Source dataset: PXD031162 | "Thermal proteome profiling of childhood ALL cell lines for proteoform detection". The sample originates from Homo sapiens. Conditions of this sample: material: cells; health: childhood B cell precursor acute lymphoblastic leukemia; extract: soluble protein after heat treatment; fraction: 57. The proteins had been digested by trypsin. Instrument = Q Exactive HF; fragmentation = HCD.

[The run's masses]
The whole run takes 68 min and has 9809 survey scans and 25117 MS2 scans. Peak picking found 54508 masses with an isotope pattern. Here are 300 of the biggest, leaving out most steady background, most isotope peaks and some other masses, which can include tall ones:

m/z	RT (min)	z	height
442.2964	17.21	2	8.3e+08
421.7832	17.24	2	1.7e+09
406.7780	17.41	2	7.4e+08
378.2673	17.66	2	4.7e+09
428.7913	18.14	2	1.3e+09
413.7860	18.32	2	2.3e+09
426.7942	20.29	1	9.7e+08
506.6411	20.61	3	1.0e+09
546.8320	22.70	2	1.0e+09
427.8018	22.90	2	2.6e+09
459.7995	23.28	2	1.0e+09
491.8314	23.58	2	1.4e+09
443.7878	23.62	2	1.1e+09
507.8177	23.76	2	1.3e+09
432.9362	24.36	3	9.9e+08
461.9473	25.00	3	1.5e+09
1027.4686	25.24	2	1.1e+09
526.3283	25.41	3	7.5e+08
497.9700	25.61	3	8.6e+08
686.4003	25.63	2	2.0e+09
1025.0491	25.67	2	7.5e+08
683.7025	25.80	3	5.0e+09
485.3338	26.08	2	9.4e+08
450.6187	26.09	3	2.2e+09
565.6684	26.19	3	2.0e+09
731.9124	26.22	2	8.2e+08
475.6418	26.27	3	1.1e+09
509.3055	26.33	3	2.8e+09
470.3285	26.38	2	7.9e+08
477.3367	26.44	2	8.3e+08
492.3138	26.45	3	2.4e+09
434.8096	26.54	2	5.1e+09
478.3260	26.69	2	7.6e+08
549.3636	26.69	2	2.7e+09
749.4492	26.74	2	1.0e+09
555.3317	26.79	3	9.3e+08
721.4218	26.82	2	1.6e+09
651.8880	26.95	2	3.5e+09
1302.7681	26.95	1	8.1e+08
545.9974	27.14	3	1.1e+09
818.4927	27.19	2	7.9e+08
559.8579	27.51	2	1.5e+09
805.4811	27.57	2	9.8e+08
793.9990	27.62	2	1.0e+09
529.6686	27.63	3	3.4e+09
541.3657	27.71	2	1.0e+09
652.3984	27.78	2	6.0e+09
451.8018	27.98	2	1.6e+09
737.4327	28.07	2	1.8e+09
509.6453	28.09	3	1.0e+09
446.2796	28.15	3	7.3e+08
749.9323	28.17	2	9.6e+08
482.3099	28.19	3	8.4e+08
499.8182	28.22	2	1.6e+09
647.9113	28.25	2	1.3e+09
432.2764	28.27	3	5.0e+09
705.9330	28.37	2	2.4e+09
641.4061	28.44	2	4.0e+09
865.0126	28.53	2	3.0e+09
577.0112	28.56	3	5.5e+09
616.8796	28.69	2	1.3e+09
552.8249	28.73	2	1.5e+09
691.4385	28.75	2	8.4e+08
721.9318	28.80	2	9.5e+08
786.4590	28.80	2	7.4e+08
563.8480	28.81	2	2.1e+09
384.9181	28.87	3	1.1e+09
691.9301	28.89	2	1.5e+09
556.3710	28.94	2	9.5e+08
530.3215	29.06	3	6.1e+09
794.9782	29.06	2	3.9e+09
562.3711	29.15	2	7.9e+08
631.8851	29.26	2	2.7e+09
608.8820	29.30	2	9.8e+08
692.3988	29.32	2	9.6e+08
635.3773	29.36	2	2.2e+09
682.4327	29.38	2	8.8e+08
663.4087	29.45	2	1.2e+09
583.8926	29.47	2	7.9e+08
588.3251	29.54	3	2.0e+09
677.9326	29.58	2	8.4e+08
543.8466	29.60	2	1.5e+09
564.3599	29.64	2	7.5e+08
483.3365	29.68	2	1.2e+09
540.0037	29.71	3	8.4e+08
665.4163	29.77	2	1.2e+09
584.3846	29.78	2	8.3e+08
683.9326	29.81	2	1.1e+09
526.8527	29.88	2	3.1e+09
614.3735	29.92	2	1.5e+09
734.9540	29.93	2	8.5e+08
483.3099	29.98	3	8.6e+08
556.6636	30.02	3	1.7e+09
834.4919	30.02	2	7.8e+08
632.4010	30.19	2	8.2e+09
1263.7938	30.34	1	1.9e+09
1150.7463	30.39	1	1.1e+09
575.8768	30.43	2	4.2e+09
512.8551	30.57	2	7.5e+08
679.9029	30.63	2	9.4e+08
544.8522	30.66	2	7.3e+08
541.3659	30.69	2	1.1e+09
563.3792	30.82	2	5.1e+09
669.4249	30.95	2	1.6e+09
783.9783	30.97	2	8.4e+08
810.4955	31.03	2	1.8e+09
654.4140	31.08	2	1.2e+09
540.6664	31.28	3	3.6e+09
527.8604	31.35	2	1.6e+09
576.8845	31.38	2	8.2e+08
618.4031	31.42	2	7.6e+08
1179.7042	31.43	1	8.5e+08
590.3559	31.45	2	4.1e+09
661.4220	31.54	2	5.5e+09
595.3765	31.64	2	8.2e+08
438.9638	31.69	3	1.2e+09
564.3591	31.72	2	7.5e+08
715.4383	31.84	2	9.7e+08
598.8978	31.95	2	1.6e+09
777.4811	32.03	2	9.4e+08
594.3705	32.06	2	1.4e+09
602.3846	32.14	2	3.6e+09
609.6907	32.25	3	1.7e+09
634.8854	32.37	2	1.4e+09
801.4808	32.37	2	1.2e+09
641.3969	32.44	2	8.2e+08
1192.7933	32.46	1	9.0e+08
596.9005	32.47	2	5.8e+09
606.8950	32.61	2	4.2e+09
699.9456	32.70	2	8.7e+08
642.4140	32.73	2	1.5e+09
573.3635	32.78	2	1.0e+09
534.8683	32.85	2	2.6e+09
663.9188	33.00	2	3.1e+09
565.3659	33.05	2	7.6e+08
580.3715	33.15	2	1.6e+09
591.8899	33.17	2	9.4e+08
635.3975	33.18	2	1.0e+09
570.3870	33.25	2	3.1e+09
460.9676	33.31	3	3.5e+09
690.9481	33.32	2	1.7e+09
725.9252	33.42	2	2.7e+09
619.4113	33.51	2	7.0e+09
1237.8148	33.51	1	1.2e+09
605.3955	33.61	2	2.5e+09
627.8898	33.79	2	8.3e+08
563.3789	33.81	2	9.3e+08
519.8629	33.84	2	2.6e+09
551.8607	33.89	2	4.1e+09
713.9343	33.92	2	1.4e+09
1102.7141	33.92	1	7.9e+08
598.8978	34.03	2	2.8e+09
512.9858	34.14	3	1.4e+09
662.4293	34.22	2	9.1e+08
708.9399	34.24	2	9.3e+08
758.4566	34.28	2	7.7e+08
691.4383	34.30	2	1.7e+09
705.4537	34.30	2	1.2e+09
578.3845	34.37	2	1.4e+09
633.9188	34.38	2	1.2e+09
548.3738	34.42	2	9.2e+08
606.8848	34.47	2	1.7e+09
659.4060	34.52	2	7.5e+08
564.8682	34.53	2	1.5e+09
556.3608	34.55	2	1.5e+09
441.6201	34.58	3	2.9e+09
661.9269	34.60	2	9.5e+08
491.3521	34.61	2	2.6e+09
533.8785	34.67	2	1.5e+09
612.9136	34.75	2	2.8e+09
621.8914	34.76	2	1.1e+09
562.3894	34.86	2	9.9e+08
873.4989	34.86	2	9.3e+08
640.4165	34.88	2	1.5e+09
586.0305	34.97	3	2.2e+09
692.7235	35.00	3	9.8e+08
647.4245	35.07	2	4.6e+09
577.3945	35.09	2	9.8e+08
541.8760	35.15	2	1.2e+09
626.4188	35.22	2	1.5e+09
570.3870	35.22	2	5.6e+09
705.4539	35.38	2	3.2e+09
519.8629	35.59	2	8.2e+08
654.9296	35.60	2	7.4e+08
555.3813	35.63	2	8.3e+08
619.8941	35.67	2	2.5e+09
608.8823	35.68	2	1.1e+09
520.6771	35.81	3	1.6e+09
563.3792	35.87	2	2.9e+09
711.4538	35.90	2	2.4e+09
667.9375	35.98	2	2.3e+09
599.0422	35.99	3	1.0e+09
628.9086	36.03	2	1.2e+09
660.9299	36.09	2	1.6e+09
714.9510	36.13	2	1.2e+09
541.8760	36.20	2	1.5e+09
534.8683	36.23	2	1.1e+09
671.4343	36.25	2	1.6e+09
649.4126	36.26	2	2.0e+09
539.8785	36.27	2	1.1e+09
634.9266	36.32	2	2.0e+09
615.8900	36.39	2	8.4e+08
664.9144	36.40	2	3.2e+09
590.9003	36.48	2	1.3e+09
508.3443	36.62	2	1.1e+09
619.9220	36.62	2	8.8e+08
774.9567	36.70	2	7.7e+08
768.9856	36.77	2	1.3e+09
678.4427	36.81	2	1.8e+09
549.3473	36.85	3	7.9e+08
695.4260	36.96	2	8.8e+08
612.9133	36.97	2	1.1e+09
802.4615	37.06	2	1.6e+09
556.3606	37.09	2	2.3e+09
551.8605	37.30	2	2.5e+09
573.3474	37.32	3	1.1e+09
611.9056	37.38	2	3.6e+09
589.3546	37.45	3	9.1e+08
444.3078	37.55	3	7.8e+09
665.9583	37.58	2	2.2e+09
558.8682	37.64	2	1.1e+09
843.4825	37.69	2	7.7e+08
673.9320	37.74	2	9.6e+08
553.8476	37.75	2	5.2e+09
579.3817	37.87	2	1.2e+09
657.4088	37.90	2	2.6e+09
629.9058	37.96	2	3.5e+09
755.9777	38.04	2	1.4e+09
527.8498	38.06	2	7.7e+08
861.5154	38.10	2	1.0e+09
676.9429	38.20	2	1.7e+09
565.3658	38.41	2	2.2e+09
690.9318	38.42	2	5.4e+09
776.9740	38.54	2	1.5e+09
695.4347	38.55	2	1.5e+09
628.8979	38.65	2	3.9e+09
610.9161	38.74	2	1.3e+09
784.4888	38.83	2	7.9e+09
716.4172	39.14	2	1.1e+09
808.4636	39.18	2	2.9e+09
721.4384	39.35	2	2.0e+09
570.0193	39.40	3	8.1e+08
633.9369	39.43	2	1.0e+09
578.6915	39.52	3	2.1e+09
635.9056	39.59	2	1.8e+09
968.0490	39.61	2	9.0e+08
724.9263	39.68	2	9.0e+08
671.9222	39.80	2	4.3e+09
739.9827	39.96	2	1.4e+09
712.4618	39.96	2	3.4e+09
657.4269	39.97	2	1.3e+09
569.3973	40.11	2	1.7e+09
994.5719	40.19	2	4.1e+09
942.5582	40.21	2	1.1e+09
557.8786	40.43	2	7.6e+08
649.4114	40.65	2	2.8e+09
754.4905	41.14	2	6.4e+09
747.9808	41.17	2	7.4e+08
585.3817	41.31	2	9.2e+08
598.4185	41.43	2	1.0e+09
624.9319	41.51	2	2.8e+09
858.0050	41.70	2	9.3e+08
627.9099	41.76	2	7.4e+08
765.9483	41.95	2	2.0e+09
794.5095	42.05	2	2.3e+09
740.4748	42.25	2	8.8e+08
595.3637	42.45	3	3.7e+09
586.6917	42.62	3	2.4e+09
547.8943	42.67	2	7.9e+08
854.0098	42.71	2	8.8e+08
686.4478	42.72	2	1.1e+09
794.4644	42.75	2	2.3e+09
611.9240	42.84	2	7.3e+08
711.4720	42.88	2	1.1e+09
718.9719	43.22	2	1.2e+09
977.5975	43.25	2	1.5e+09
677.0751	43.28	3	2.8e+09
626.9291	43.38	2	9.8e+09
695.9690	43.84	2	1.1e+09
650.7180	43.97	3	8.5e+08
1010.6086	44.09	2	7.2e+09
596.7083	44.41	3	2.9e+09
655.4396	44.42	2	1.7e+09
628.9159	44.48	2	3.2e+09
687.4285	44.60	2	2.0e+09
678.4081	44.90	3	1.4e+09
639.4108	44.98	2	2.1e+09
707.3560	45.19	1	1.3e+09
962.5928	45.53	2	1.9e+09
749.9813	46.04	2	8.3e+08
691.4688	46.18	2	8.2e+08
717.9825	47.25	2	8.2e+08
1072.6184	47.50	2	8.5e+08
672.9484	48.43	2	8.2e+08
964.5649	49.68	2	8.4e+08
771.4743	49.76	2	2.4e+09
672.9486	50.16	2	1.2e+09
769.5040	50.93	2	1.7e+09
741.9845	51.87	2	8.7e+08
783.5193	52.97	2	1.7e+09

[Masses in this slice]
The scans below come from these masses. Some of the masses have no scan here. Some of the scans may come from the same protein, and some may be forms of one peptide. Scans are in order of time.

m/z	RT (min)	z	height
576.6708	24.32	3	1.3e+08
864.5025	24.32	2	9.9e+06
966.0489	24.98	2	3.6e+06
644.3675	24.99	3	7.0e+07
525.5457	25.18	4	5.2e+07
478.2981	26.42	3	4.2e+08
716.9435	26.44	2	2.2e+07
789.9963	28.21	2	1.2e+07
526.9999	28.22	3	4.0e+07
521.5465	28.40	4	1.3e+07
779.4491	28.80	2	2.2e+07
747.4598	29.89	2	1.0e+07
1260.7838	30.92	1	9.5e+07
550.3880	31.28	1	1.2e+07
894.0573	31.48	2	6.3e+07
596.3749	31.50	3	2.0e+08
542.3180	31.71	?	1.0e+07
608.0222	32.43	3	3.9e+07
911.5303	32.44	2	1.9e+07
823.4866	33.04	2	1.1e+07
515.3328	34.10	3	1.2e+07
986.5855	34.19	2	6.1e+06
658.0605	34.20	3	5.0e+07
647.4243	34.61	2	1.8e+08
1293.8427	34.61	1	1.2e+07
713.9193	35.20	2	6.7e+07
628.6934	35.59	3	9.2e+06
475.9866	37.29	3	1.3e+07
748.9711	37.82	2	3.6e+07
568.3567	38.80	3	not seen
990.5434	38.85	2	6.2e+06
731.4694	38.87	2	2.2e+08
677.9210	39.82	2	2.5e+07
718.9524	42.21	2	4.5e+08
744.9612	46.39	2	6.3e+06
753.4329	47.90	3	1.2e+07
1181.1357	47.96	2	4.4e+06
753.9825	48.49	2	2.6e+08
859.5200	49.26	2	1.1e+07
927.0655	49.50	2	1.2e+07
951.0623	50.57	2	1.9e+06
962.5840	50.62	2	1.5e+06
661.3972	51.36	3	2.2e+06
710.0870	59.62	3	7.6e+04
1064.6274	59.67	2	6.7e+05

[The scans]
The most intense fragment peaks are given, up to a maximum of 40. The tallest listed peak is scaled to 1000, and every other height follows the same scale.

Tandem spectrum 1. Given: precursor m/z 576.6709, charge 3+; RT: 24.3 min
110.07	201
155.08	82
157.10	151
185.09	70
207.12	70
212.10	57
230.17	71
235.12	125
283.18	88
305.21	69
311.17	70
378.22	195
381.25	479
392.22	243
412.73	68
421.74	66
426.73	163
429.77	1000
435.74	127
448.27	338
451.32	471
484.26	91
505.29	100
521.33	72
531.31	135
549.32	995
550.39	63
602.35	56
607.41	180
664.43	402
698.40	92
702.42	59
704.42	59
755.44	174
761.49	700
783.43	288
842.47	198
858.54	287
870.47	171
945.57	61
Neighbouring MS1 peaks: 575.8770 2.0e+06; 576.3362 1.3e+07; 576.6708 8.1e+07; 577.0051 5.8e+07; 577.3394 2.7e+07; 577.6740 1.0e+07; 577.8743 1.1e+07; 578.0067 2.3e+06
ID: (+304.21)-E(+14.02)TPHSPPGGVK(+304.21) (probable, 90%)
From: CapZ-interacting protein (RCSD1, Q6JBY9)
Fragment matches:
429.77,y6^2
549.32,b2
761.49,y5
381.25,y5^2
451.32,y1
664.43,y4
448.27,b1
783.43,b4
858.54,y6
392.22,b4^2
110.07,imm H
842.47,a5
607.41,y3
755.44,a4
870.47,b5
426.73,b5-18^2
157.10,int GV
531.31,b2-18
435.74,b5^2
235.12,int PH
484.26,b6^2
155.08,int PG
521.33,a2
311.17,int PGGV
185.09,int SP
207.12,int PH-28
305.21,tag ion
550.39,y2
945.57,y7
212.10,int PGG

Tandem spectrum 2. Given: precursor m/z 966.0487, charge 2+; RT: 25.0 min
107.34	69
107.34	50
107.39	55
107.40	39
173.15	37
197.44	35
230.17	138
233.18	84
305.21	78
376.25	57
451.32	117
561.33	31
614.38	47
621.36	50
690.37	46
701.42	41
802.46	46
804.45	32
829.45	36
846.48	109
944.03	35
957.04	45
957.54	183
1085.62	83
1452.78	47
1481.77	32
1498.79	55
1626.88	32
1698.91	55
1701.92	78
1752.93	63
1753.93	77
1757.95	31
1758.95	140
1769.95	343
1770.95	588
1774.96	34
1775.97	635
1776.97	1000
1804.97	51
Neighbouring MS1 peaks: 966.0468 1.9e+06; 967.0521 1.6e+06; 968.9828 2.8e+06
ID: (+304.21)-AGQERPSVTSYK(+304.21) (secure, 99%)
From: Anaphase-promoting complex subunit 7 (ANAPC7, Q9UJX3)
Fragment matches:
957.54,precursor-17^2
451.32,y1
846.48,b5
1085.62,y7
305.21,tag ion
376.25,b1
621.36,y8^2
614.38,y2
690.37,b4
802.46,y4
957.04,precursor-18^2
701.42,y3
829.45,b5-17
561.33,b3

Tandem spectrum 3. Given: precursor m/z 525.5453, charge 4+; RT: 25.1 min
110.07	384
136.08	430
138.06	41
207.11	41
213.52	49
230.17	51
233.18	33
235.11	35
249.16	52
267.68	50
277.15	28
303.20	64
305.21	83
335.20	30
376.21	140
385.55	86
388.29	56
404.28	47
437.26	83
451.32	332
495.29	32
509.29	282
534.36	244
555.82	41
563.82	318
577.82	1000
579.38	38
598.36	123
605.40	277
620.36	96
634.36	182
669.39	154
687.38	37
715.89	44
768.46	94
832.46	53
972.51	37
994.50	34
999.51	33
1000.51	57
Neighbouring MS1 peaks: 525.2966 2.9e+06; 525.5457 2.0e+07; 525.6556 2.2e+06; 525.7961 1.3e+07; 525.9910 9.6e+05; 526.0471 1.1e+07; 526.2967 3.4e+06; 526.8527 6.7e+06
ID: (+304.21)-VTRPDSGHLYAM(+15.99)K(+304.21) (secure, 99%)
From: Ribosomal protein S6 kinase alpha-1 (RPS6KA1, Q15418)
Fragment matches:
577.82,b8^2
136.08,imm Y
110.07,imm H
451.32,y1
509.29,b7^2
605.40,y3-64
534.36,y2-64
634.36,b9^2
669.39,y3
598.36,y2
768.46,y4-64
385.55,b8^3
305.21,tag ion
437.26,b5^2
303.20,y3-64^2
832.46,y4
249.16,int LY-28
404.28,b1
715.89,b10^2
207.11,int YA-28
235.11,int YA
335.20,y3^2
277.15,int LY

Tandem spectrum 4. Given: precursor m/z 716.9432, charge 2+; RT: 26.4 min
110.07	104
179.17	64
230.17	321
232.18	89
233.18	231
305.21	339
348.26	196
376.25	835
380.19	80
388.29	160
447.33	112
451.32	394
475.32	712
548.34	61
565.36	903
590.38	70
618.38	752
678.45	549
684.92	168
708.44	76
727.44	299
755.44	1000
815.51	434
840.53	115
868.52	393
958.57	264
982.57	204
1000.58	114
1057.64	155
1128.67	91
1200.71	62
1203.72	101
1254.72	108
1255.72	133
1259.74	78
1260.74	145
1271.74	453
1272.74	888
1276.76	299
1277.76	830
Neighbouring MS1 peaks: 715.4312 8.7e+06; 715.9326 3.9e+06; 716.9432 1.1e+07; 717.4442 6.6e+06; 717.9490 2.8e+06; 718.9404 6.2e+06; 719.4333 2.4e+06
ID: (+304.21)-AVE(+14.02)HINK(+304.21) (probable, 90%)
From: Alpha-enolase (ENO1, P06733)
Fragment matches:
755.44,b4
565.36,y2
376.25,b1
618.38,b3
475.32,b2
678.45,y3
815.51,y4
451.32,y1
868.52,b5
305.21,tag ion
727.44,a4
958.57,y5
982.57,b6
348.26,a1
1057.64,y6
840.53,a5
447.33,a2
110.07,imm H
380.19,int VE(+14.02)H
590.38,a3
548.34,y2-17

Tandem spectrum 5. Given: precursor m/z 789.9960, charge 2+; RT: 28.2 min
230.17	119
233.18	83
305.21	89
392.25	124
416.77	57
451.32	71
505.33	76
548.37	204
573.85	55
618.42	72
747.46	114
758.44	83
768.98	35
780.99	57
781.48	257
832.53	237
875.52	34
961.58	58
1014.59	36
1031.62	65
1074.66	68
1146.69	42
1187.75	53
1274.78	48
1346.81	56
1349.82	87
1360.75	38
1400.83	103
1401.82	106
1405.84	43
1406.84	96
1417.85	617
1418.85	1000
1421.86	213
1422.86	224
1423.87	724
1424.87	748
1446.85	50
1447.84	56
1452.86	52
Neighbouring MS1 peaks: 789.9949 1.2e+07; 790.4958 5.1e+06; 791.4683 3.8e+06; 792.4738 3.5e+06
ID: (+304.21)-SLLEQRPK(+304.21) (secure, 99%)
From: YTH domain-containing family protein 2 (YTHDF2, Q9Y5A9)
Fragment matches:
781.48,precursor-17^2
832.53,y4
548.37,y2
392.25,b1
747.46,b4
305.21,tag ion
505.33,b2
618.42,b3
451.32,y1
1074.66,y6
1031.62,b6
961.58,y5
416.77,y4^2
780.99,precursor-18^2
1187.75,y7
1014.59,b6-17
875.52,b5

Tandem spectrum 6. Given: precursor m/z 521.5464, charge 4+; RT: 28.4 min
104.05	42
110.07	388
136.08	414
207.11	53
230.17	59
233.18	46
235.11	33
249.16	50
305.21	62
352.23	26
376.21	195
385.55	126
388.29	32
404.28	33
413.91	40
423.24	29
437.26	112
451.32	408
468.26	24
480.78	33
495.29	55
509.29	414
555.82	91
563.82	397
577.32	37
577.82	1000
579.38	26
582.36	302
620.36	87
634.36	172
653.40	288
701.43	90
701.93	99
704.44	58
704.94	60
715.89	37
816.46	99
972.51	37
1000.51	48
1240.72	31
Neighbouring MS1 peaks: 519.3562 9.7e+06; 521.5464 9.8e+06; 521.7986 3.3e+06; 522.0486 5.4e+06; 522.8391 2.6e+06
Relative to scan 3, this peptide measures about 16.00 Da lighter. The peaks in common include scan 3's b1, b5^2, b7^2, b8^2, b8^3, b9^2, b10^2 and y1. Moved by the same mass: that scan's y2 to 582.36, y3 to 653.40, y4 to 816.46.
ID: (+304.21)-VTRPDSGHLYAMK(+304.21) (secure, 99%)
From: Ribosomal protein S6 kinase alpha-1 (RPS6KA1, Q15418)
Fragment matches:
577.82,b8^2
136.08,imm Y
509.29,b7^2
451.32,y1
110.07,imm H
582.36,y2
653.40,y3
634.36,b9^2
385.55,b8^3
437.26,b5^2
816.46,y4
305.21,tag ion
207.11,int YA-28
104.05,imm M
715.89,b10^2
404.28,b1
235.11,int YA
480.78,b6^2
423.24,b9^3

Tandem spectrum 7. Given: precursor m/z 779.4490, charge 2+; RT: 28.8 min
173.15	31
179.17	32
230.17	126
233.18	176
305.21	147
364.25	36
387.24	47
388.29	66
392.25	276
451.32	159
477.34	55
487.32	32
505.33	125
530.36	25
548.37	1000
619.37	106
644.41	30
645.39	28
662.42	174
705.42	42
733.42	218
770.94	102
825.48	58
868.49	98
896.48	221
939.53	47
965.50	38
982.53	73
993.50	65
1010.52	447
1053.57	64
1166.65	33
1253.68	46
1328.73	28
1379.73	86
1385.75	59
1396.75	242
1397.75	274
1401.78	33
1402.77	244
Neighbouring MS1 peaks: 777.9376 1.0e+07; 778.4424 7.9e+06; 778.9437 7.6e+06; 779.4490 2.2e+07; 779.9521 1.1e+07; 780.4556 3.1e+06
ID: (+304.21)-SINNYNPK(+304.21) (secure, 99%)
From: YTH domain-containing family protein 2 (YTHDF2, Q9Y5A9)
Fragment matches:
548.37,y2
1010.52,b6
392.25,b1
896.48,b5
733.42,b4
662.42,y3
451.32,y1
305.21,tag ion
505.33,b2
619.37,b3
770.94,precursor-17^2
868.49,a5
982.53,a6
993.50,b6-17
1053.57,y6
825.48,y4
477.34,a2
939.53,y5
705.42,a4
364.25,a1
1166.65,y7
487.32,b2-18
644.41,y3-18
645.39,y3-17
530.36,y2-18

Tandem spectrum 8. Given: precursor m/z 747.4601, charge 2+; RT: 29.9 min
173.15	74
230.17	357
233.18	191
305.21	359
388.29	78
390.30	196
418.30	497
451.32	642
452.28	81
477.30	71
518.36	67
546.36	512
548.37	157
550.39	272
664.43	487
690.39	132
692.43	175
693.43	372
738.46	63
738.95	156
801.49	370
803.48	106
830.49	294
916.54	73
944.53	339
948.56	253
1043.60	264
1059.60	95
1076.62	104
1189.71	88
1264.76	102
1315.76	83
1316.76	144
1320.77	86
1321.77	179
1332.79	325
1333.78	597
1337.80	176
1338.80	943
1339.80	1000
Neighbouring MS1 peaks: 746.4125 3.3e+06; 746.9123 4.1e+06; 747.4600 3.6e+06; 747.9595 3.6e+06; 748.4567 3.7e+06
ID: (+304.21)-IQFHNVK(+304.21) (uncertain, 50%); or (+304.21)-LQFHNVK(+304.21) (uncertain, 50%)
From: Protein NipSnap homolog 1 (NIPSNAP1, Q9BPW8) (or a close relative)
Fragment matches for the first candidate:
451.32,y1
546.36,b2
418.30,b1
664.43,y3
693.43,b3
801.49,y4
305.21,tag ion
944.53,b5
830.49,b4
550.39,y2
1043.60,b6
948.56,y5
390.30,a1
738.95,precursor-17^2
1076.62,y6
1059.60,y6-17
518.36,a2
738.46,precursor-18^2

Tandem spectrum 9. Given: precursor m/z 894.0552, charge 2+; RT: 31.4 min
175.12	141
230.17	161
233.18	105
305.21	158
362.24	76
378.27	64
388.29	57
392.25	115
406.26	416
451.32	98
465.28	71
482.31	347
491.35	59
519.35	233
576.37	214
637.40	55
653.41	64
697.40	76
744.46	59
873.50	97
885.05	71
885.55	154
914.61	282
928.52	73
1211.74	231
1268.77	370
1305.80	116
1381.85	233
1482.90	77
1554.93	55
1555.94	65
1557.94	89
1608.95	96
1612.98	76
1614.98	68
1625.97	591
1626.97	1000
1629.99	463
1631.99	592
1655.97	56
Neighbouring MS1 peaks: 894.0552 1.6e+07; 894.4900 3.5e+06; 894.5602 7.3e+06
ID: (+304.21)-TLGPAEK(+304.21)PPLR (secure, 99%)
From: CapZ-interacting protein (RCSD1, Q6JBY9)
Fragment matches:
406.26,b1
1268.77,y9
482.31,y4
914.61,y5
519.35,b2
1381.85,y10
1211.74,y8
576.37,b3
305.21,tag ion
885.55,precursor-17^2
175.12,y1
1305.80,b7
873.50,b6
885.05,precursor-18^2
465.28,y4-17
378.27,a1
653.41,b7^2
491.35,a2
744.46,b5

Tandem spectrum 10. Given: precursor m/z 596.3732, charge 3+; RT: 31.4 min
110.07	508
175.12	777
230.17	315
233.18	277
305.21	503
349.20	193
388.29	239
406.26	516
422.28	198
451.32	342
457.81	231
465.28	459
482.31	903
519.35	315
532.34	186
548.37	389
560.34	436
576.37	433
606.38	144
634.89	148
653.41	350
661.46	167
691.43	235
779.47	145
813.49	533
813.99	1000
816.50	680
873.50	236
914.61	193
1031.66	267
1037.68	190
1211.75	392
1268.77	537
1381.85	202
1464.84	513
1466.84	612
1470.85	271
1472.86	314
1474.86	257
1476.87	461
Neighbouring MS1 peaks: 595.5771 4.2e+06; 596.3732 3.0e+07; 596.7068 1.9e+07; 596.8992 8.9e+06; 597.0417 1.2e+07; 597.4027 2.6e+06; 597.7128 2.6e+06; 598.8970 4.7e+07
The same neutral mass as scan 9, in a different charge state and at about the same time. The peaks in common include scan 9's b6, b7^2, y1, y4, y5, y8, y9 and y10.
ID: (+304.21)-TLGPAEK(+304.21)PPLR (secure, 99%)
From: CapZ-interacting protein (RCSD1, Q6JBY9)
Fragment matches:
482.31,y4
175.12,y1
1268.77,y9
406.26,b1
305.21,tag ion
465.28,y4-17
576.37,b3
1211.75,y8
548.37,a3
653.41,b7^2
519.35,b2
873.50,b6
691.43,y10^2
457.81,y5^2
1381.85,y10
914.61,y5
634.89,y9^2
606.38,y8^2

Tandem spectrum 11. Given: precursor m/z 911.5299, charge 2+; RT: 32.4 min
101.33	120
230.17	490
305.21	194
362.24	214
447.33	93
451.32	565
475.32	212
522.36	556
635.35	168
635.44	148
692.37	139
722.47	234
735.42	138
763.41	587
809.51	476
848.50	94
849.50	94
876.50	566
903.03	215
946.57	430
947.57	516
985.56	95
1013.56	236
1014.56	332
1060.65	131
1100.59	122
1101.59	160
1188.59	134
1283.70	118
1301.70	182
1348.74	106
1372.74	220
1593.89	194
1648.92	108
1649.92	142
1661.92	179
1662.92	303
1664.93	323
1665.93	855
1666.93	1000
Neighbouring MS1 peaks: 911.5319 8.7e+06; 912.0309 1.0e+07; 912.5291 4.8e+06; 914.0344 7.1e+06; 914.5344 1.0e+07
ID: (+304.21)-GLC(+57.02)GAIHSSIAK(+304.21) (secure, 99%)
From: ATP synthase F(1) complex subunit gamma, mitochondrial (ATP5F1C, P36542)
Fragment matches:
763.41,b5
876.50,b6
451.32,y1
522.36,y2
947.57,y6 13C
809.51,y5
946.57,y6
1013.56,b7
722.47,y4
362.24,b1
475.32,b2
305.21,tag ion
635.35,b3
1101.59,b8 13C
635.44,y3
692.37,b4
735.42,a5
1100.59,b8
985.56,a7
849.50,a6 13C
848.50,a6
447.33,a2

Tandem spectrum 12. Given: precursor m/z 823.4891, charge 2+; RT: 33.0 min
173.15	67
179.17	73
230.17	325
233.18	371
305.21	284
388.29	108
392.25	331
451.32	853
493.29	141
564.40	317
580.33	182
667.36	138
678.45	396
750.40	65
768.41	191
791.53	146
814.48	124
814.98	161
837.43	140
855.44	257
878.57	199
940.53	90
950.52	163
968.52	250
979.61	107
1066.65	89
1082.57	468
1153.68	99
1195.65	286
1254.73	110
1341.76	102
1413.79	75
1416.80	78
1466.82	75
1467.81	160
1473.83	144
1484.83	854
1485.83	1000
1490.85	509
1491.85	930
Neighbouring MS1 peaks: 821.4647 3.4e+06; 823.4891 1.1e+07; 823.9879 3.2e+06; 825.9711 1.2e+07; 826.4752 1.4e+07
ID: (+304.21)-STSSTSLNLK(+304.21) (secure, 99%)
From: Serine/threonine-protein kinase SMG1 (SMG1, Q96Q15)
Fragment matches:
451.32,y1
1082.57,b8
678.45,y3
392.25,b1
564.40,y2
1195.65,b9
305.21,tag ion
855.44,b6
968.52,b7
878.57,y5
768.41,b5
580.33,b3
950.52,b7-18
814.98,precursor-17^2
791.53,y4
493.29,b2
837.43,b6-18
667.36,b4
814.48,precursor-18^2
1254.73,y9
979.61,y6
1153.68,y8
940.53,a7
1066.65,y7
750.40,b5-18

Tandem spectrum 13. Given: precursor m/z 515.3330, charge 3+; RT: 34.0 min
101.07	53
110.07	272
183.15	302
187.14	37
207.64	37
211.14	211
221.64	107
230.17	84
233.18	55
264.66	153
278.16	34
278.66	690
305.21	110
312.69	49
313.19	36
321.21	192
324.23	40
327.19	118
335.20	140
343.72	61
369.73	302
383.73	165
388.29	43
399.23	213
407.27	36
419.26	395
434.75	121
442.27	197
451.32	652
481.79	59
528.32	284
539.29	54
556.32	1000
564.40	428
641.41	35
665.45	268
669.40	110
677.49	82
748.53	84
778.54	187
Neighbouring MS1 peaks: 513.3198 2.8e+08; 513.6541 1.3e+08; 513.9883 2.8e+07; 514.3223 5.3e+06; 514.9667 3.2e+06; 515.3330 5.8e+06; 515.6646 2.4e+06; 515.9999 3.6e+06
ID: (+304.21)-HNPIITLK(+304.21) (favoured, 65%); or (+304.21)-HPNIITLK(+304.21) (outside chance, 10%); or none of these (outside chance, 25%)
Fragment matches for the first candidate:
556.32,b2
278.66,b2^2
451.32,y1
564.40,y2
183.15,int PI-28
528.32,a2
110.07,imm H
665.45,y3
211.14,int PI
442.27,b1
778.54,y4
383.73,b4^2
327.19,b3^2
305.21,tag ion
221.64,b1^2
481.79,b6-18^2
539.29,b2-17
324.23,y3-18^2

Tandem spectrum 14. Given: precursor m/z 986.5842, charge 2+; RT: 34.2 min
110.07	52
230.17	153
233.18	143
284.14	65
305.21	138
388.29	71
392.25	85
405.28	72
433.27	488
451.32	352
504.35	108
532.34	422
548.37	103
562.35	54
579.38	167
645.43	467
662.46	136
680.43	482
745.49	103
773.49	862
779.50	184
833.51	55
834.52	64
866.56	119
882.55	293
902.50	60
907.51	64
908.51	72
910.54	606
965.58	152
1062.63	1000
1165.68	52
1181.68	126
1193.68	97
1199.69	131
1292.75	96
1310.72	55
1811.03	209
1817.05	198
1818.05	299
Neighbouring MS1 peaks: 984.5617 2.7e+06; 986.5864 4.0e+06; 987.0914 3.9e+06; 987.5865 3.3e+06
ID: (+304.21)-QVLQHPWVTQK(+304.21) (secure, 99%)
From: Ribosomal protein S6 kinase alpha-1 (RPS6KA1, Q15418)
Fragment matches:
1062.63,y6
773.49,b4
910.54,b5
433.27,b1
680.43,y3
645.43,b3
532.34,b2
451.32,y1
882.55,a5
779.50,y4
579.38,y2
965.58,y5
305.21,tag ion
1199.69,y7
1181.68,y7-18
504.35,a2
745.49,a4
1193.68,b7
1292.75,b8
405.28,a1
284.14,int PW
1310.72,y8-17
562.35,y2-17
110.07,imm H
1165.68,a7

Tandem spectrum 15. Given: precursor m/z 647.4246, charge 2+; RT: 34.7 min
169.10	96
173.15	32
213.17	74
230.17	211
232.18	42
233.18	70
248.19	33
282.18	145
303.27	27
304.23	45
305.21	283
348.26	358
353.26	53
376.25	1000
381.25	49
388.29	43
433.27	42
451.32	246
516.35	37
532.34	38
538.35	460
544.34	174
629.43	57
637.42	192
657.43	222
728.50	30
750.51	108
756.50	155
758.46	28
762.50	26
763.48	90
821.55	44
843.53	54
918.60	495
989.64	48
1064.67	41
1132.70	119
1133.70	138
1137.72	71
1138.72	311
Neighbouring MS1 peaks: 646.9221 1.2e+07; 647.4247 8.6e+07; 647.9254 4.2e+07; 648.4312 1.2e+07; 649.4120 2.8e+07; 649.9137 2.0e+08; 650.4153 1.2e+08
ID: (+304.21)-APALVSK(+304.21) (secure, 99%)
From: Alpha-enolase (ENO1, P06733)
Fragment matches:
376.25,b1
918.60,y6
538.35,y2
348.26,a1
305.21,tag ion
451.32,y1
657.43,b4
637.42,y3
544.34,b3
756.50,b5
282.18,int PAL
750.51,y4
169.10,int PA
629.43,a4
843.53,b6
381.25,int PALV
821.55,y5
516.35,a3
728.50,a5

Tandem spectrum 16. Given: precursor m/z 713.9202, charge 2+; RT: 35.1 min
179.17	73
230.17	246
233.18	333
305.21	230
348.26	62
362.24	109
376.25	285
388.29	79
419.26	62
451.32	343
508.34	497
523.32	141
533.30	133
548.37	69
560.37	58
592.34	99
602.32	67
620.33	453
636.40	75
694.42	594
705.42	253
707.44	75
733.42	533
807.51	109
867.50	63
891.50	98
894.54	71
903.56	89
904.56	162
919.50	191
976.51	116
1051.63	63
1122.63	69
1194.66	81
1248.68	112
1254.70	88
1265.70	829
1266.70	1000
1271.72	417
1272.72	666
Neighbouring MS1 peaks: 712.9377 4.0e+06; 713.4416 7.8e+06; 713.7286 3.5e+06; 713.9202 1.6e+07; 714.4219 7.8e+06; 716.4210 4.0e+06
ID: (+304.21)-GGNSIWGK(+304.21) (secure, 99%)
From: Peptidyl-prolyl cis-trans isomerase-like 3 (PPIL3, Q9H2H8)
Fragment matches:
694.42,y3
733.42,b5
508.34,y2
620.33,b4
451.32,y1
705.42,a5
305.21,tag ion
919.50,b6
533.30,b3
976.51,b7
362.24,b1
807.51,y4
592.34,a4
891.50,a6
894.54,y5
602.32,b4-18
419.26,b2

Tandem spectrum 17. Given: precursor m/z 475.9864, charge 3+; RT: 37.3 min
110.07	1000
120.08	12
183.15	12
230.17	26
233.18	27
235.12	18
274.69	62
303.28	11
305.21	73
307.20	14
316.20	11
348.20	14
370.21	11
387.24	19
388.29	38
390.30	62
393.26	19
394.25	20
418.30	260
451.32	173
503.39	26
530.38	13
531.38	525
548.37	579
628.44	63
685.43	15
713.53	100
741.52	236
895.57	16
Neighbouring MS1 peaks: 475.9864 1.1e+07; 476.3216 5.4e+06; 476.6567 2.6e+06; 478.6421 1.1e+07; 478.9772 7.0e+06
ID: (+304.21)-LLPLHPK(+304.21) (secure, 99%)
From: Kinesin-like protein KIF2C (KIF2C, Q99661)
Fragment matches:
110.07,imm H
548.37,y2
531.38,b2
418.30,b1
741.52,b4
451.32,y1
713.53,a4
305.21,tag ion
628.44,b3
390.30,a1
274.69,y2^2
503.39,a2
235.12,int HP
895.57,y5
685.43,y3
348.20,int PLH

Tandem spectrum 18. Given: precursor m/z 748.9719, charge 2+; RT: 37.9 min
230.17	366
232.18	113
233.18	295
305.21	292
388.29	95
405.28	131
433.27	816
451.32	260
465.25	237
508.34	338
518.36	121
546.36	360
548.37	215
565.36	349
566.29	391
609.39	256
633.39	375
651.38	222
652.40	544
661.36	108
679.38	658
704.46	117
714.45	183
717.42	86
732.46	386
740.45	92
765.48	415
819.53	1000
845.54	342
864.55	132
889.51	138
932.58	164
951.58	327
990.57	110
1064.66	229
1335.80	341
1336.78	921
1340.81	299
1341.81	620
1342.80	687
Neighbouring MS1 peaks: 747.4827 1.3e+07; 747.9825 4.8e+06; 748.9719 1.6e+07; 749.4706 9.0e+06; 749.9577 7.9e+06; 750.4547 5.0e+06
ID: (+304.21)-QISVLSGGK(+304.21) (secure, 99%)
From: Actin-related protein 2/3 complex subunit 1B (ARPC1B, O15143)
Fragment matches:
433.27,b1
652.40,y4
765.48,y5
732.46,b4
633.39,b3
546.36,b2
565.36,y3
845.54,b5
508.34,y2
951.58,y7
305.21,tag ion
451.32,y1
1064.66,y8
714.45,b4-18
932.58,b6
864.55,y6
405.28,a1
518.36,a2
704.46,a4
740.45,precursor-17^2

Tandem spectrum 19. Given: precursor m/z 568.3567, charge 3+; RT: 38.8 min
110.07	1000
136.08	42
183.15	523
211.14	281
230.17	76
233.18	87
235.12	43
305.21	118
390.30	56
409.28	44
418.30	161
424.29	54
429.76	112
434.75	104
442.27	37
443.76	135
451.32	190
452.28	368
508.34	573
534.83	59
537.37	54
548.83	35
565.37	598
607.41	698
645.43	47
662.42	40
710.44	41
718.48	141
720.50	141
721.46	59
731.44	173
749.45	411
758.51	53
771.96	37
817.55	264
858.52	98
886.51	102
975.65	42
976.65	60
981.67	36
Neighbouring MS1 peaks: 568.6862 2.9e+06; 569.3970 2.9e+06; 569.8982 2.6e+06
ID: (+304.21)-FLPSHPIVGK(+304.21) (secure, 99%)
From: Serine/threonine-protein kinase Nek4 (NEK4, P51957)
Fragment matches:
110.07,imm H
607.41,y3
565.37,b2
508.34,y2
183.15,int LP-28
749.45,b4
452.28,b1
211.14,int LP
817.55,y5
451.32,y1
731.44,b4-18
720.50,y4
443.76,b5^2
305.21,tag ion
434.75,b5-18^2
886.51,b5
858.52,a5
721.46,a4
537.37,a2
424.29,a1
409.28,y5^2
235.12,int HP
662.42,b3
548.83,b7^2

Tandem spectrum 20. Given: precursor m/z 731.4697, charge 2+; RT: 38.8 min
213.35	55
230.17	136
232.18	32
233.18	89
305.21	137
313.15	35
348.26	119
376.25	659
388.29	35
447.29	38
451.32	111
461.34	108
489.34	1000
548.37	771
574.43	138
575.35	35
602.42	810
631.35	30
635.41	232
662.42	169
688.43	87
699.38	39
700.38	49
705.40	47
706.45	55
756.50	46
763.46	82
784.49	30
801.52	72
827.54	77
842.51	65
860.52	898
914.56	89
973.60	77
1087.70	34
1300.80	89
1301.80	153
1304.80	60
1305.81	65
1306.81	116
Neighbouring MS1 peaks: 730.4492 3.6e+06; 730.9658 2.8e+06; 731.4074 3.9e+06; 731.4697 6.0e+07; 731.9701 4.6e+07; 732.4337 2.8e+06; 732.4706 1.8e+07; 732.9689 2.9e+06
ID: (+304.21)-ALLPGASPK(+304.21) (secure, 99%)
From: CapZ-interacting protein (RCSD1, Q6JBY9)
Fragment matches:
489.34,b2
860.52,y6
602.42,b3
548.37,y2
376.25,b1
635.41,y3
574.43,a3
305.21,tag ion
348.26,a1
451.32,y1
461.34,a2
914.56,b7
688.43,y4-18
763.46,y5
827.54,b6
973.60,y7
842.51,y6-18
706.45,y4
756.50,b5
313.15,int PGAS

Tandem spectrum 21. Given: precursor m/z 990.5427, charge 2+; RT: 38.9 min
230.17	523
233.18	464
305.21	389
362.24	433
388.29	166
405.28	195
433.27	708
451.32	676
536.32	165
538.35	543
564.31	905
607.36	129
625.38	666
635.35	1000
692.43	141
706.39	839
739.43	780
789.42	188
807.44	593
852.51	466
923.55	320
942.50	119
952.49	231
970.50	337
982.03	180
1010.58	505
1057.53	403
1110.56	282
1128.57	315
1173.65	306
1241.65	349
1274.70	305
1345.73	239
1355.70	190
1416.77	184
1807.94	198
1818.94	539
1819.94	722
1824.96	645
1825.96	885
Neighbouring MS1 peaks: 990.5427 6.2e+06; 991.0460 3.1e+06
ID: (+304.21)-GAMAATYSALNSSK(+304.21) (secure, 99%)
From: Ribosomal protein S6 kinase alpha-1 (RPS6KA1, Q15418)
Fragment matches:
635.35,b4
564.31,b3
706.39,b5
739.43,y4
433.27,b2
451.32,y1
625.38,y3
807.44,b6
538.35,y2
1010.58,y7
852.51,y5
362.24,b1
1057.53,b8
305.21,tag ion
1241.65,b10
970.50,b7
923.55,y6
1128.57,b9
1173.65,y8
1274.70,y9
1110.56,b9-18
1345.73,y10
952.49,b7-18
405.28,a2
1355.70,b11
789.42,b6-18
1416.77,y11
982.03,precursor-17^2
536.32,a3
607.36,a4
942.50,a7

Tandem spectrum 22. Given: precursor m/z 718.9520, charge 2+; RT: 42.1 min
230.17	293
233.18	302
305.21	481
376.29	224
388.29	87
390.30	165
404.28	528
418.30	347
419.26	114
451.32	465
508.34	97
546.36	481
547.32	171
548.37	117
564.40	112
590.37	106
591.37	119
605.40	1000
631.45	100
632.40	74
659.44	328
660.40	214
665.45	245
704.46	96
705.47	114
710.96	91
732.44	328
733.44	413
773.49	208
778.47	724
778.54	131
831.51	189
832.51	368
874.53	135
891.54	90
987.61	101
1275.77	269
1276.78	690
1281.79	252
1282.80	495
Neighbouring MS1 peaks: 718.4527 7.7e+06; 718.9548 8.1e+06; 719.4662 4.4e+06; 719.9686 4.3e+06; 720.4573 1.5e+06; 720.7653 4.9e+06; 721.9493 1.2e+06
ID: (+304.21)-IQLPSE(+14.02)K(+304.21) (probable, 85%); or none of these (outside chance, 15%)
From: Gamma-aminobutyric acid receptor-associated protein-like 2 (GABARAPL2, P60520)
Fragment matches:
778.47,y4
305.21,tag ion
546.36,b2
451.32,y1
418.30,b1
659.44,b3
390.30,a1
631.45,a3

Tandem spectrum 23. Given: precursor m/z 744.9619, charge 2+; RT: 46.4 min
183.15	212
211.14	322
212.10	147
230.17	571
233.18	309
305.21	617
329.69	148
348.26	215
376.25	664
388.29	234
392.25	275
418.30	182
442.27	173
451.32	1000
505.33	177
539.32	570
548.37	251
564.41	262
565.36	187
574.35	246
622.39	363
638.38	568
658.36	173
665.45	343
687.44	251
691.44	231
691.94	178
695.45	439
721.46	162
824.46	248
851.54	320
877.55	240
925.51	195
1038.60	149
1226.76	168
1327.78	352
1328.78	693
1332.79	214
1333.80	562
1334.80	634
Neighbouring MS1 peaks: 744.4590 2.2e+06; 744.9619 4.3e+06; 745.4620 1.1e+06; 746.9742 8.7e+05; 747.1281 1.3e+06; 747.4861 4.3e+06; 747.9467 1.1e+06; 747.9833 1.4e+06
ID: (+304.21)-AYVWTLK(+304.21) (secure, 99%)
From: Actin-related protein 2/3 complex subunit 1B (ARPC1B, O15143)
Fragment matches:
451.32,y1
376.25,b1
305.21,tag ion
539.32,b2
638.38,b3
665.45,y3
851.54,y4
564.41,y2
824.46,b4
348.26,a1
925.51,b5
1038.60,b6

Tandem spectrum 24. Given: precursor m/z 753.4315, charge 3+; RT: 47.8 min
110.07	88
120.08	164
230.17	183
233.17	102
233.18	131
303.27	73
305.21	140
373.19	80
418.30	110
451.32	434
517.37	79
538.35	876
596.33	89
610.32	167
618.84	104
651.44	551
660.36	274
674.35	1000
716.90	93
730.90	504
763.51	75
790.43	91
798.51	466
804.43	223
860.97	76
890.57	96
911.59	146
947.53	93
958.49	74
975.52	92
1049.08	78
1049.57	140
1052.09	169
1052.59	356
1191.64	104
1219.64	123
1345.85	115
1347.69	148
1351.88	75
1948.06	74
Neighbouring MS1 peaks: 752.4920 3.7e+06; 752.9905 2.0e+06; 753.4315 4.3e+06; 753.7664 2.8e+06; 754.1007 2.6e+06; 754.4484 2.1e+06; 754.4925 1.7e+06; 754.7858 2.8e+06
ID: (+304.21)-DRPASGSPFQLFLSK(+304.21) (secure, 99%)
From: E3 ubiquitin-protein ligase UHRF1 (UHRF1, Q96T88)
Fragment matches:
674.35,b10^2
538.35,y2
651.44,y3
730.90,b11^2
798.51,y4
451.32,y1
804.43,b12^2
610.32,b9^2
120.08,imm F
1347.69,b10
911.59,y5
305.21,tag ion
1219.64,b9
1191.64,a9
947.53,a7
975.52,b7
373.19,int PFQ
860.97,b13^2
958.49,b7-17

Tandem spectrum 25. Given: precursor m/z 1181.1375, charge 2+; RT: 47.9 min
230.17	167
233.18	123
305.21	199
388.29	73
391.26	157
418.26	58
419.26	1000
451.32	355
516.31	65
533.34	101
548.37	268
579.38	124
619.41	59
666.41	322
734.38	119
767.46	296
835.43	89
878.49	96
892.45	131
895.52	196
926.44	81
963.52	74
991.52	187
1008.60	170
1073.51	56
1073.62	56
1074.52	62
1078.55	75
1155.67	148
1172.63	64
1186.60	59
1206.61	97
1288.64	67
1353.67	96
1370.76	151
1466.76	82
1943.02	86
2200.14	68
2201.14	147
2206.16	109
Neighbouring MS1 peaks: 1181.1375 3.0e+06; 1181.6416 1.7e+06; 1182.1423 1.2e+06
ID: (+304.21)-NPW(+31.99)TGVSQFLQTSQK(+304.21) (probable, 90%)
From: Ethanolamine-phosphate cytidylyltransferase (PCYT2, Q99447)
Fragment matches:
419.26,b1
451.32,y1
666.41,y3
767.46,y4
305.21,tag ion
895.52,y5
991.52,b6
1008.60,y6
391.26,a1
1370.76,y9
1155.67,y7
892.45,b5
579.38,y2
734.38,b3
1206.61,b8
878.49,y5-17
1353.67,b9
835.43,b4
1943.02,y14
1466.76,b10
1078.55,b7
963.52,a6
516.31,b2
1172.63,precursor-17^2

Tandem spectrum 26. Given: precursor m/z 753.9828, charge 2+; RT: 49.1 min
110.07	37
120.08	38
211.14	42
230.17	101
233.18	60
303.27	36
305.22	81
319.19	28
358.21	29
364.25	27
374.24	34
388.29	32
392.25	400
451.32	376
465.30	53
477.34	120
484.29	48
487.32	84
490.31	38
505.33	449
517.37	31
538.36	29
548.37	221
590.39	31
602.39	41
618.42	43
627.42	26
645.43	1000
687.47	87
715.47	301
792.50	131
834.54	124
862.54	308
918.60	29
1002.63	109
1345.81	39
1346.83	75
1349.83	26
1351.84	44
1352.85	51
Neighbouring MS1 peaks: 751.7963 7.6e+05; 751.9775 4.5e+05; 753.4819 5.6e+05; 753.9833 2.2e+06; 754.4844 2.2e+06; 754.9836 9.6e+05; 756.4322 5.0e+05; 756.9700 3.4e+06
ID: (+304.21)-SLPLFPPK(+304.21) (secure, 99%)
From: CapZ-interacting protein (RCSD1, Q6JBY9)
Fragment matches:
645.43,y3
505.33,b2
392.25,b1
451.32,y1
862.54,b5
715.47,b4
548.37,y2
792.50,y4
834.54,a5
477.34,a2
1002.63,y6
687.47,a4
487.32,b2-18
305.22,tag ion
211.14,int LP
602.39,b3
120.08,imm F
358.21,int PLF
364.25,a1
627.42,y3-18

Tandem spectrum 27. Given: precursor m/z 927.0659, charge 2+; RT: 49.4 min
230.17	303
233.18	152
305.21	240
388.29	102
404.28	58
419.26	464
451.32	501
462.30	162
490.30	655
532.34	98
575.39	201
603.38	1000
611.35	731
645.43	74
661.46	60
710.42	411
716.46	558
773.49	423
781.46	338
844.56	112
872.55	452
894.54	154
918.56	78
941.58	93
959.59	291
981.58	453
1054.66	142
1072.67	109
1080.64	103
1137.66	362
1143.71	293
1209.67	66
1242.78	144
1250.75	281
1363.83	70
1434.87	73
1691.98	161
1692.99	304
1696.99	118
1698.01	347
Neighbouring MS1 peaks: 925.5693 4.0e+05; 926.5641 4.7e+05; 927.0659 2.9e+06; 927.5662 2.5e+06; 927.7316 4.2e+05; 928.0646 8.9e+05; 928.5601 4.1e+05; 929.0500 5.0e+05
ID: (+304.21)-NAILGVSLAVC(+57.02)K(+304.21) (secure, 99%)
From: Alpha-enolase (ENO1, P06733) (or a close relative)
Fragment matches:
603.38,b3
611.35,y2
490.30,b2
716.46,b4
451.32,y1
419.26,b1
981.58,y6
872.55,b6
773.49,b5
710.42,y3
1137.66,y8
781.46,y4
1143.71,b9
959.59,b7
1250.75,y9
305.21,tag ion
575.39,a3
462.30,a2
894.54,y5
1242.78,b10
1054.66,b8-18
844.56,a6
1072.67,b8
1080.64,y7
941.58,b7-18
918.56,precursor-17^2
1434.87,y11
1363.83,y10

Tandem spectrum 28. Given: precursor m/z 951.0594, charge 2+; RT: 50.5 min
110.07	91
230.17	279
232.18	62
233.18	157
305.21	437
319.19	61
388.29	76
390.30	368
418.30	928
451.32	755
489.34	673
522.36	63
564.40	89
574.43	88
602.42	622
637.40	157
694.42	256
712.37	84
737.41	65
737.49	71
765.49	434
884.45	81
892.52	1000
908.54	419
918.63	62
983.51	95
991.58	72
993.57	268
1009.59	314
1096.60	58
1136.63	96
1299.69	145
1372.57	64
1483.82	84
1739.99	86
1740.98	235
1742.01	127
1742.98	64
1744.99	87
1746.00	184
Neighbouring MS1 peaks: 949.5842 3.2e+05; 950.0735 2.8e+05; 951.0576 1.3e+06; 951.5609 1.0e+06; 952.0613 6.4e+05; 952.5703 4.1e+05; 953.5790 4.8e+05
ID: (+304.21)-IALYE(+14.02)TPTGWK(+304.21) (probable, 90%)
From: Phosphoglucomutase-1 (PGM1, P36871)
Fragment matches:
892.52,y5
418.30,b1
451.32,y1
489.34,b2
602.42,b3
305.21,tag ion
765.49,b4
908.54,b5
390.30,a1
1009.59,b6
993.57,y6
694.42,y3
637.40,y2
1299.69,y8
1136.63,y7
574.43,a3
1483.82,y10
991.58,b6-18
737.49,a4

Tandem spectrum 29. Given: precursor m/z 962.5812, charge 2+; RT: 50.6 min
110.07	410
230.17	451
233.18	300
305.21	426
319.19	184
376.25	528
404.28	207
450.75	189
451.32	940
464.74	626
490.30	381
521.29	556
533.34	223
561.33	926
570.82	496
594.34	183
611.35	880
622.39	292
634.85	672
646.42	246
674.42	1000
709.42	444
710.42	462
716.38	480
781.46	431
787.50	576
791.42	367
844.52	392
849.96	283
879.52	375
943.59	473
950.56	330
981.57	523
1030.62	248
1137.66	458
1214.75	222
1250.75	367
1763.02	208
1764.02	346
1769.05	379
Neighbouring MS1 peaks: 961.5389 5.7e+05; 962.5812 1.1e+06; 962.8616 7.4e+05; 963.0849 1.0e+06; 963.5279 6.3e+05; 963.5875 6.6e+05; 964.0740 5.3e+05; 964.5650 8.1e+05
Relative to scan 27, this peptide measures about 71.03 Da heavier. The peaks in common include scan 27's y1, y2, y3, y4, y6, y8 and y9. Shifted by that mass: scan 27's b1 to 490.30 (b2 here), b2 to 561.33 (b3 here), b3 to 674.42 (b4 here), b4 to 787.50 (b5 here), b5 to 844.52 (b6 here).
ID: (+304.21)-ANAILGVSLAVC(+57.02)K(+304.21) (secure, 99%)
From: Alpha-enolase (ENO1, P06733) (or a close relative)
Fragment matches:
674.42,b4
451.32,y1
561.33,b3
611.35,y2
787.50,b5
376.25,b1
981.57,y6
943.59,b7
710.42,y3
1137.66,y8
781.46,y4
305.21,tag ion
844.52,b6
490.30,b2
1250.75,y9
1030.62,b8
646.42,a4
533.34,a3
1214.75,b10

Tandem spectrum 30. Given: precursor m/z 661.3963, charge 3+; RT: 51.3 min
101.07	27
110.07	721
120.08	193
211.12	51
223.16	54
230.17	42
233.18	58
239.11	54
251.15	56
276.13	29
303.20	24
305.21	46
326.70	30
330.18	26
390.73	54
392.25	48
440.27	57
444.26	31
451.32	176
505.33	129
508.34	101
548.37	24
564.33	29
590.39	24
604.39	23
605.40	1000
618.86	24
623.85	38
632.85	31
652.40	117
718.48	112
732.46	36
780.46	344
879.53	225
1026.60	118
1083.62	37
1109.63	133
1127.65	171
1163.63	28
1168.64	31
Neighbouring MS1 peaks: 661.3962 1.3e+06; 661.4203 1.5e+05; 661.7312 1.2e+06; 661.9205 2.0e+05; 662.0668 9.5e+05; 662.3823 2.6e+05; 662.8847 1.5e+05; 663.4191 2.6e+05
ID: (+304.21)-SIFQVFTHLPGK(+304.21) (secure, 99%)
From: Exocyst complex component 6 (EXOC6, Q8TAG9)
Fragment matches:
605.40,y3
110.07,imm H
780.46,b4
879.53,b5
120.08,imm F
451.32,y1
1127.65,b7
1109.63,b7-18
505.33,b2
1026.60,b6
652.40,b3
718.48,y4
508.34,y2
251.15,int HL
239.11,int TH
223.16,int HL-28
211.12,int TH-28
392.25,b1
305.21,tag ion
623.85,b8-18^2
632.85,b8^2
276.13,int FQ
101.07,imm Q
303.20,y3^2

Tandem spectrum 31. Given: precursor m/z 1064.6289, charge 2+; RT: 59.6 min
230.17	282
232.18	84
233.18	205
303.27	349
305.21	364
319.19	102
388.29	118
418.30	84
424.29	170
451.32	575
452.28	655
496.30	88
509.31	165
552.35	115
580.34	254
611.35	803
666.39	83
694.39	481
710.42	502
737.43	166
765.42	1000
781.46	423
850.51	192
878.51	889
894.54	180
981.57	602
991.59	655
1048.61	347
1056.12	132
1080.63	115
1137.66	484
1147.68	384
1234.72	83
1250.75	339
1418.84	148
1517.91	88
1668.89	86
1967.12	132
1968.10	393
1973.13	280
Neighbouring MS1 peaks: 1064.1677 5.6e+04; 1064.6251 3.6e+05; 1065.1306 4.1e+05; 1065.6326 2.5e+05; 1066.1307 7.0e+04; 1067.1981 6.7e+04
Against scan 29, the neutral mass is about 204.10 Da heavier. Shared peaks include scan 29's y1, y2, y3, y4, y6, y8 and y9. Shifted by that mass: scan 29's b1 to 580.34 (b3 here), b2 to 694.39 (b4 here), b3 to 765.42 (b5 here), b4 to 878.51 (b6 here), b5 to 991.59 (b7 here).
ID: (+304.21)-FGANAILGVSLAVC(+57.02)K(+304.21) (secure, 99%)
From: Alpha-enolase (ENO1, P06733) (or a close relative)
Fragment matches:
765.42,b5
878.51,b6
611.35,y2
991.59,b7
452.28,b1
981.57,y6
451.32,y1
710.42,y3
1137.66,y8
694.39,b4
781.46,y4
1147.68,b9
305.21,tag ion
1048.61,b8
1250.75,y9
580.34,b3
850.51,a6
894.54,y5
424.29,a1
737.43,a5
509.31,b2
1418.84,b12
1056.12,precursor-17^2
1080.63,y7
552.35,a3
1517.91,b13
666.39,a4
1234.72,b10

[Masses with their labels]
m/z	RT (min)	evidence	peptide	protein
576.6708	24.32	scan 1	(+304.21)-E(+14.02)TPHSPPGGVK(+304.21)	RCSD1
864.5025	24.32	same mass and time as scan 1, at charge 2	(+304.21)-E(+14.02)TPHSPPGGVK(+304.21)	RCSD1
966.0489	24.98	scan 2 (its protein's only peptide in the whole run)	(+304.21)-AGQERPSVTSYK(+304.21)	ANAPC7 (rests on one peptide)
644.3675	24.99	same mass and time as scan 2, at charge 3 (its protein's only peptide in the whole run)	(+304.21)-AGQERPSVTSYK(+304.21)	ANAPC7 (rests on one peptide)
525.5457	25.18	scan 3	(+304.21)-VTRPDSGHLYAM(+15.99)K(+304.21)	RPS6KA1
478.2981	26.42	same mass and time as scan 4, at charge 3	(+304.21)-AVE(+14.02)HINK(+304.21)	ENO1
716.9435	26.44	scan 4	(+304.21)-AVE(+14.02)HINK(+304.21)	ENO1
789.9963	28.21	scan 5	(+304.21)-SLLEQRPK(+304.21)	YTHDF2
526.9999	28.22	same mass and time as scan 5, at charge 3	(+304.21)-SLLEQRPK(+304.21)	YTHDF2
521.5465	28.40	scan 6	(+304.21)-VTRPDSGHLYAMK(+304.21)	RPS6KA1
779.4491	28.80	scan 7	(+304.21)-SINNYNPK(+304.21)	YTHDF2
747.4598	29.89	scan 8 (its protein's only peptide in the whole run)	(+304.21)-IQFHNVK(+304.21) (I or L uncertain)	NIPSNAP1 (or a close relative) (rests on one peptide)
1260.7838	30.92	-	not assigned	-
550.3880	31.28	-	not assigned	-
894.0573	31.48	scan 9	(+304.21)-TLGPAEK(+304.21)PPLR	RCSD1
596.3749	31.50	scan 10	(+304.21)-TLGPAEK(+304.21)PPLR	RCSD1
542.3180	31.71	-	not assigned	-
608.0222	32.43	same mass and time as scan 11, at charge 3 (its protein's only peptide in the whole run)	(+304.21)-GLC(+57.02)GAIHSSIAK(+304.21)	ATP5F1C (rests on one peptide)
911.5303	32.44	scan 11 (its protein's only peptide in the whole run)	(+304.21)-GLC(+57.02)GAIHSSIAK(+304.21)	ATP5F1C (rests on one peptide)
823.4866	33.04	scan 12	(+304.21)-STSSTSLNLK(+304.21)	SMG1
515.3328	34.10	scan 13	(+304.21)-HNPIITLK(+304.21) (uncertain)	-
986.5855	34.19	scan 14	(+304.21)-QVLQHPWVTQK(+304.21)	RPS6KA1
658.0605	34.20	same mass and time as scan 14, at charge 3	(+304.21)-QVLQHPWVTQK(+304.21)	RPS6KA1
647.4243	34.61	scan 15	(+304.21)-APALVSK(+304.21)	ENO1
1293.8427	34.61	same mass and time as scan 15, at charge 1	(+304.21)-APALVSK(+304.21)	ENO1
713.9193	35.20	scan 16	(+304.21)-GGNSIWGK(+304.21)	PPIL3
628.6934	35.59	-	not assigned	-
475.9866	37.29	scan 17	(+304.21)-LLPLHPK(+304.21)	KIF2C
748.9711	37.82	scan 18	(+304.21)-QISVLSGGK(+304.21)	ARPC1B
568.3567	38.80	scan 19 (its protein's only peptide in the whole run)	(+304.21)-FLPSHPIVGK(+304.21)	NEK4 (rests on one peptide)
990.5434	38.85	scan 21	(+304.21)-GAMAATYSALNSSK(+304.21)	RPS6KA1
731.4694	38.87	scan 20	(+304.21)-ALLPGASPK(+304.21)	RCSD1
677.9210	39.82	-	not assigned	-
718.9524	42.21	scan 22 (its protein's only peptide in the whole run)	(+304.21)-IQLPSE(+14.02)K(+304.21)	GABARAPL2 (rests on one peptide)
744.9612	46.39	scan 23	(+304.21)-AYVWTLK(+304.21)	ARPC1B
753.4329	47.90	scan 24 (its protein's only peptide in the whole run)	(+304.21)-DRPASGSPFQLFLSK(+304.21)	UHRF1 (rests on one peptide)
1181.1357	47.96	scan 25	(+304.21)-NPW(+31.99)TGVSQFLQTSQK(+304.21)	PCYT2
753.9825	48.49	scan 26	(+304.21)-SLPLFPPK(+304.21)	RCSD1
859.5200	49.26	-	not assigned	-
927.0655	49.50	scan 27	(+304.21)-NAILGVSLAVC(+57.02)K(+304.21)	ENO1 (or a close relative)
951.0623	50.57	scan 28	(+304.21)-IALYE(+14.02)TPTGWK(+304.21)	PGM1
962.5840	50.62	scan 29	(+304.21)-ANAILGVSLAVC(+57.02)K(+304.21)	ENO1 (or a close relative)
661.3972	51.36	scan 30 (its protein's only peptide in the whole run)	(+304.21)-SIFQVFTHLPGK(+304.21)	EXOC6 (rests on one peptide)
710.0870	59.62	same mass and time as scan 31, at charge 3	(+304.21)-FGANAILGVSLAVC(+57.02)K(+304.21)	ENO1 (or a close relative)
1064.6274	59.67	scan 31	(+304.21)-FGANAILGVSLAVC(+57.02)K(+304.21)	ENO1 (or a close relative)

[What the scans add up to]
- Scans 1, 9, 10, 20 and 26: 4 peptides of CapZ-interacting protein (RCSD1, Q6JBY9). These scans cover residues 50-57, 99-107, 230-240 and 347-357 of its 416 residues.
- Scans 3, 6, 14 and 21: 3 peptides of Ribosomal protein S6 kinase alpha-1 (RPS6KA1, Q15418). These scans cover residues 82-94, 668-678 and 696-709 of its 735 residues.
- Scans 4, 15, 27, 29 and 31: 5 peptides of Alpha-enolase (ENO1, P06733). These scans cover residues 65-71, 74-80 and 106-120 of its 434 residues. 3 of the peptides could also come from a close relative.
- Scans 5 and 7: 2 peptides of YTH domain-containing family protein 2 (YTHDF2, Q9Y5A9). These scans cover residues 5-12 and 394-401 of its 579 residues.
- Scans 18 and 23: 2 peptides of Actin-related protein 2/3 complex subunit 1B (ARPC1B, O15143). These scans cover residues 76-82 and 331-339 of its 372 residues.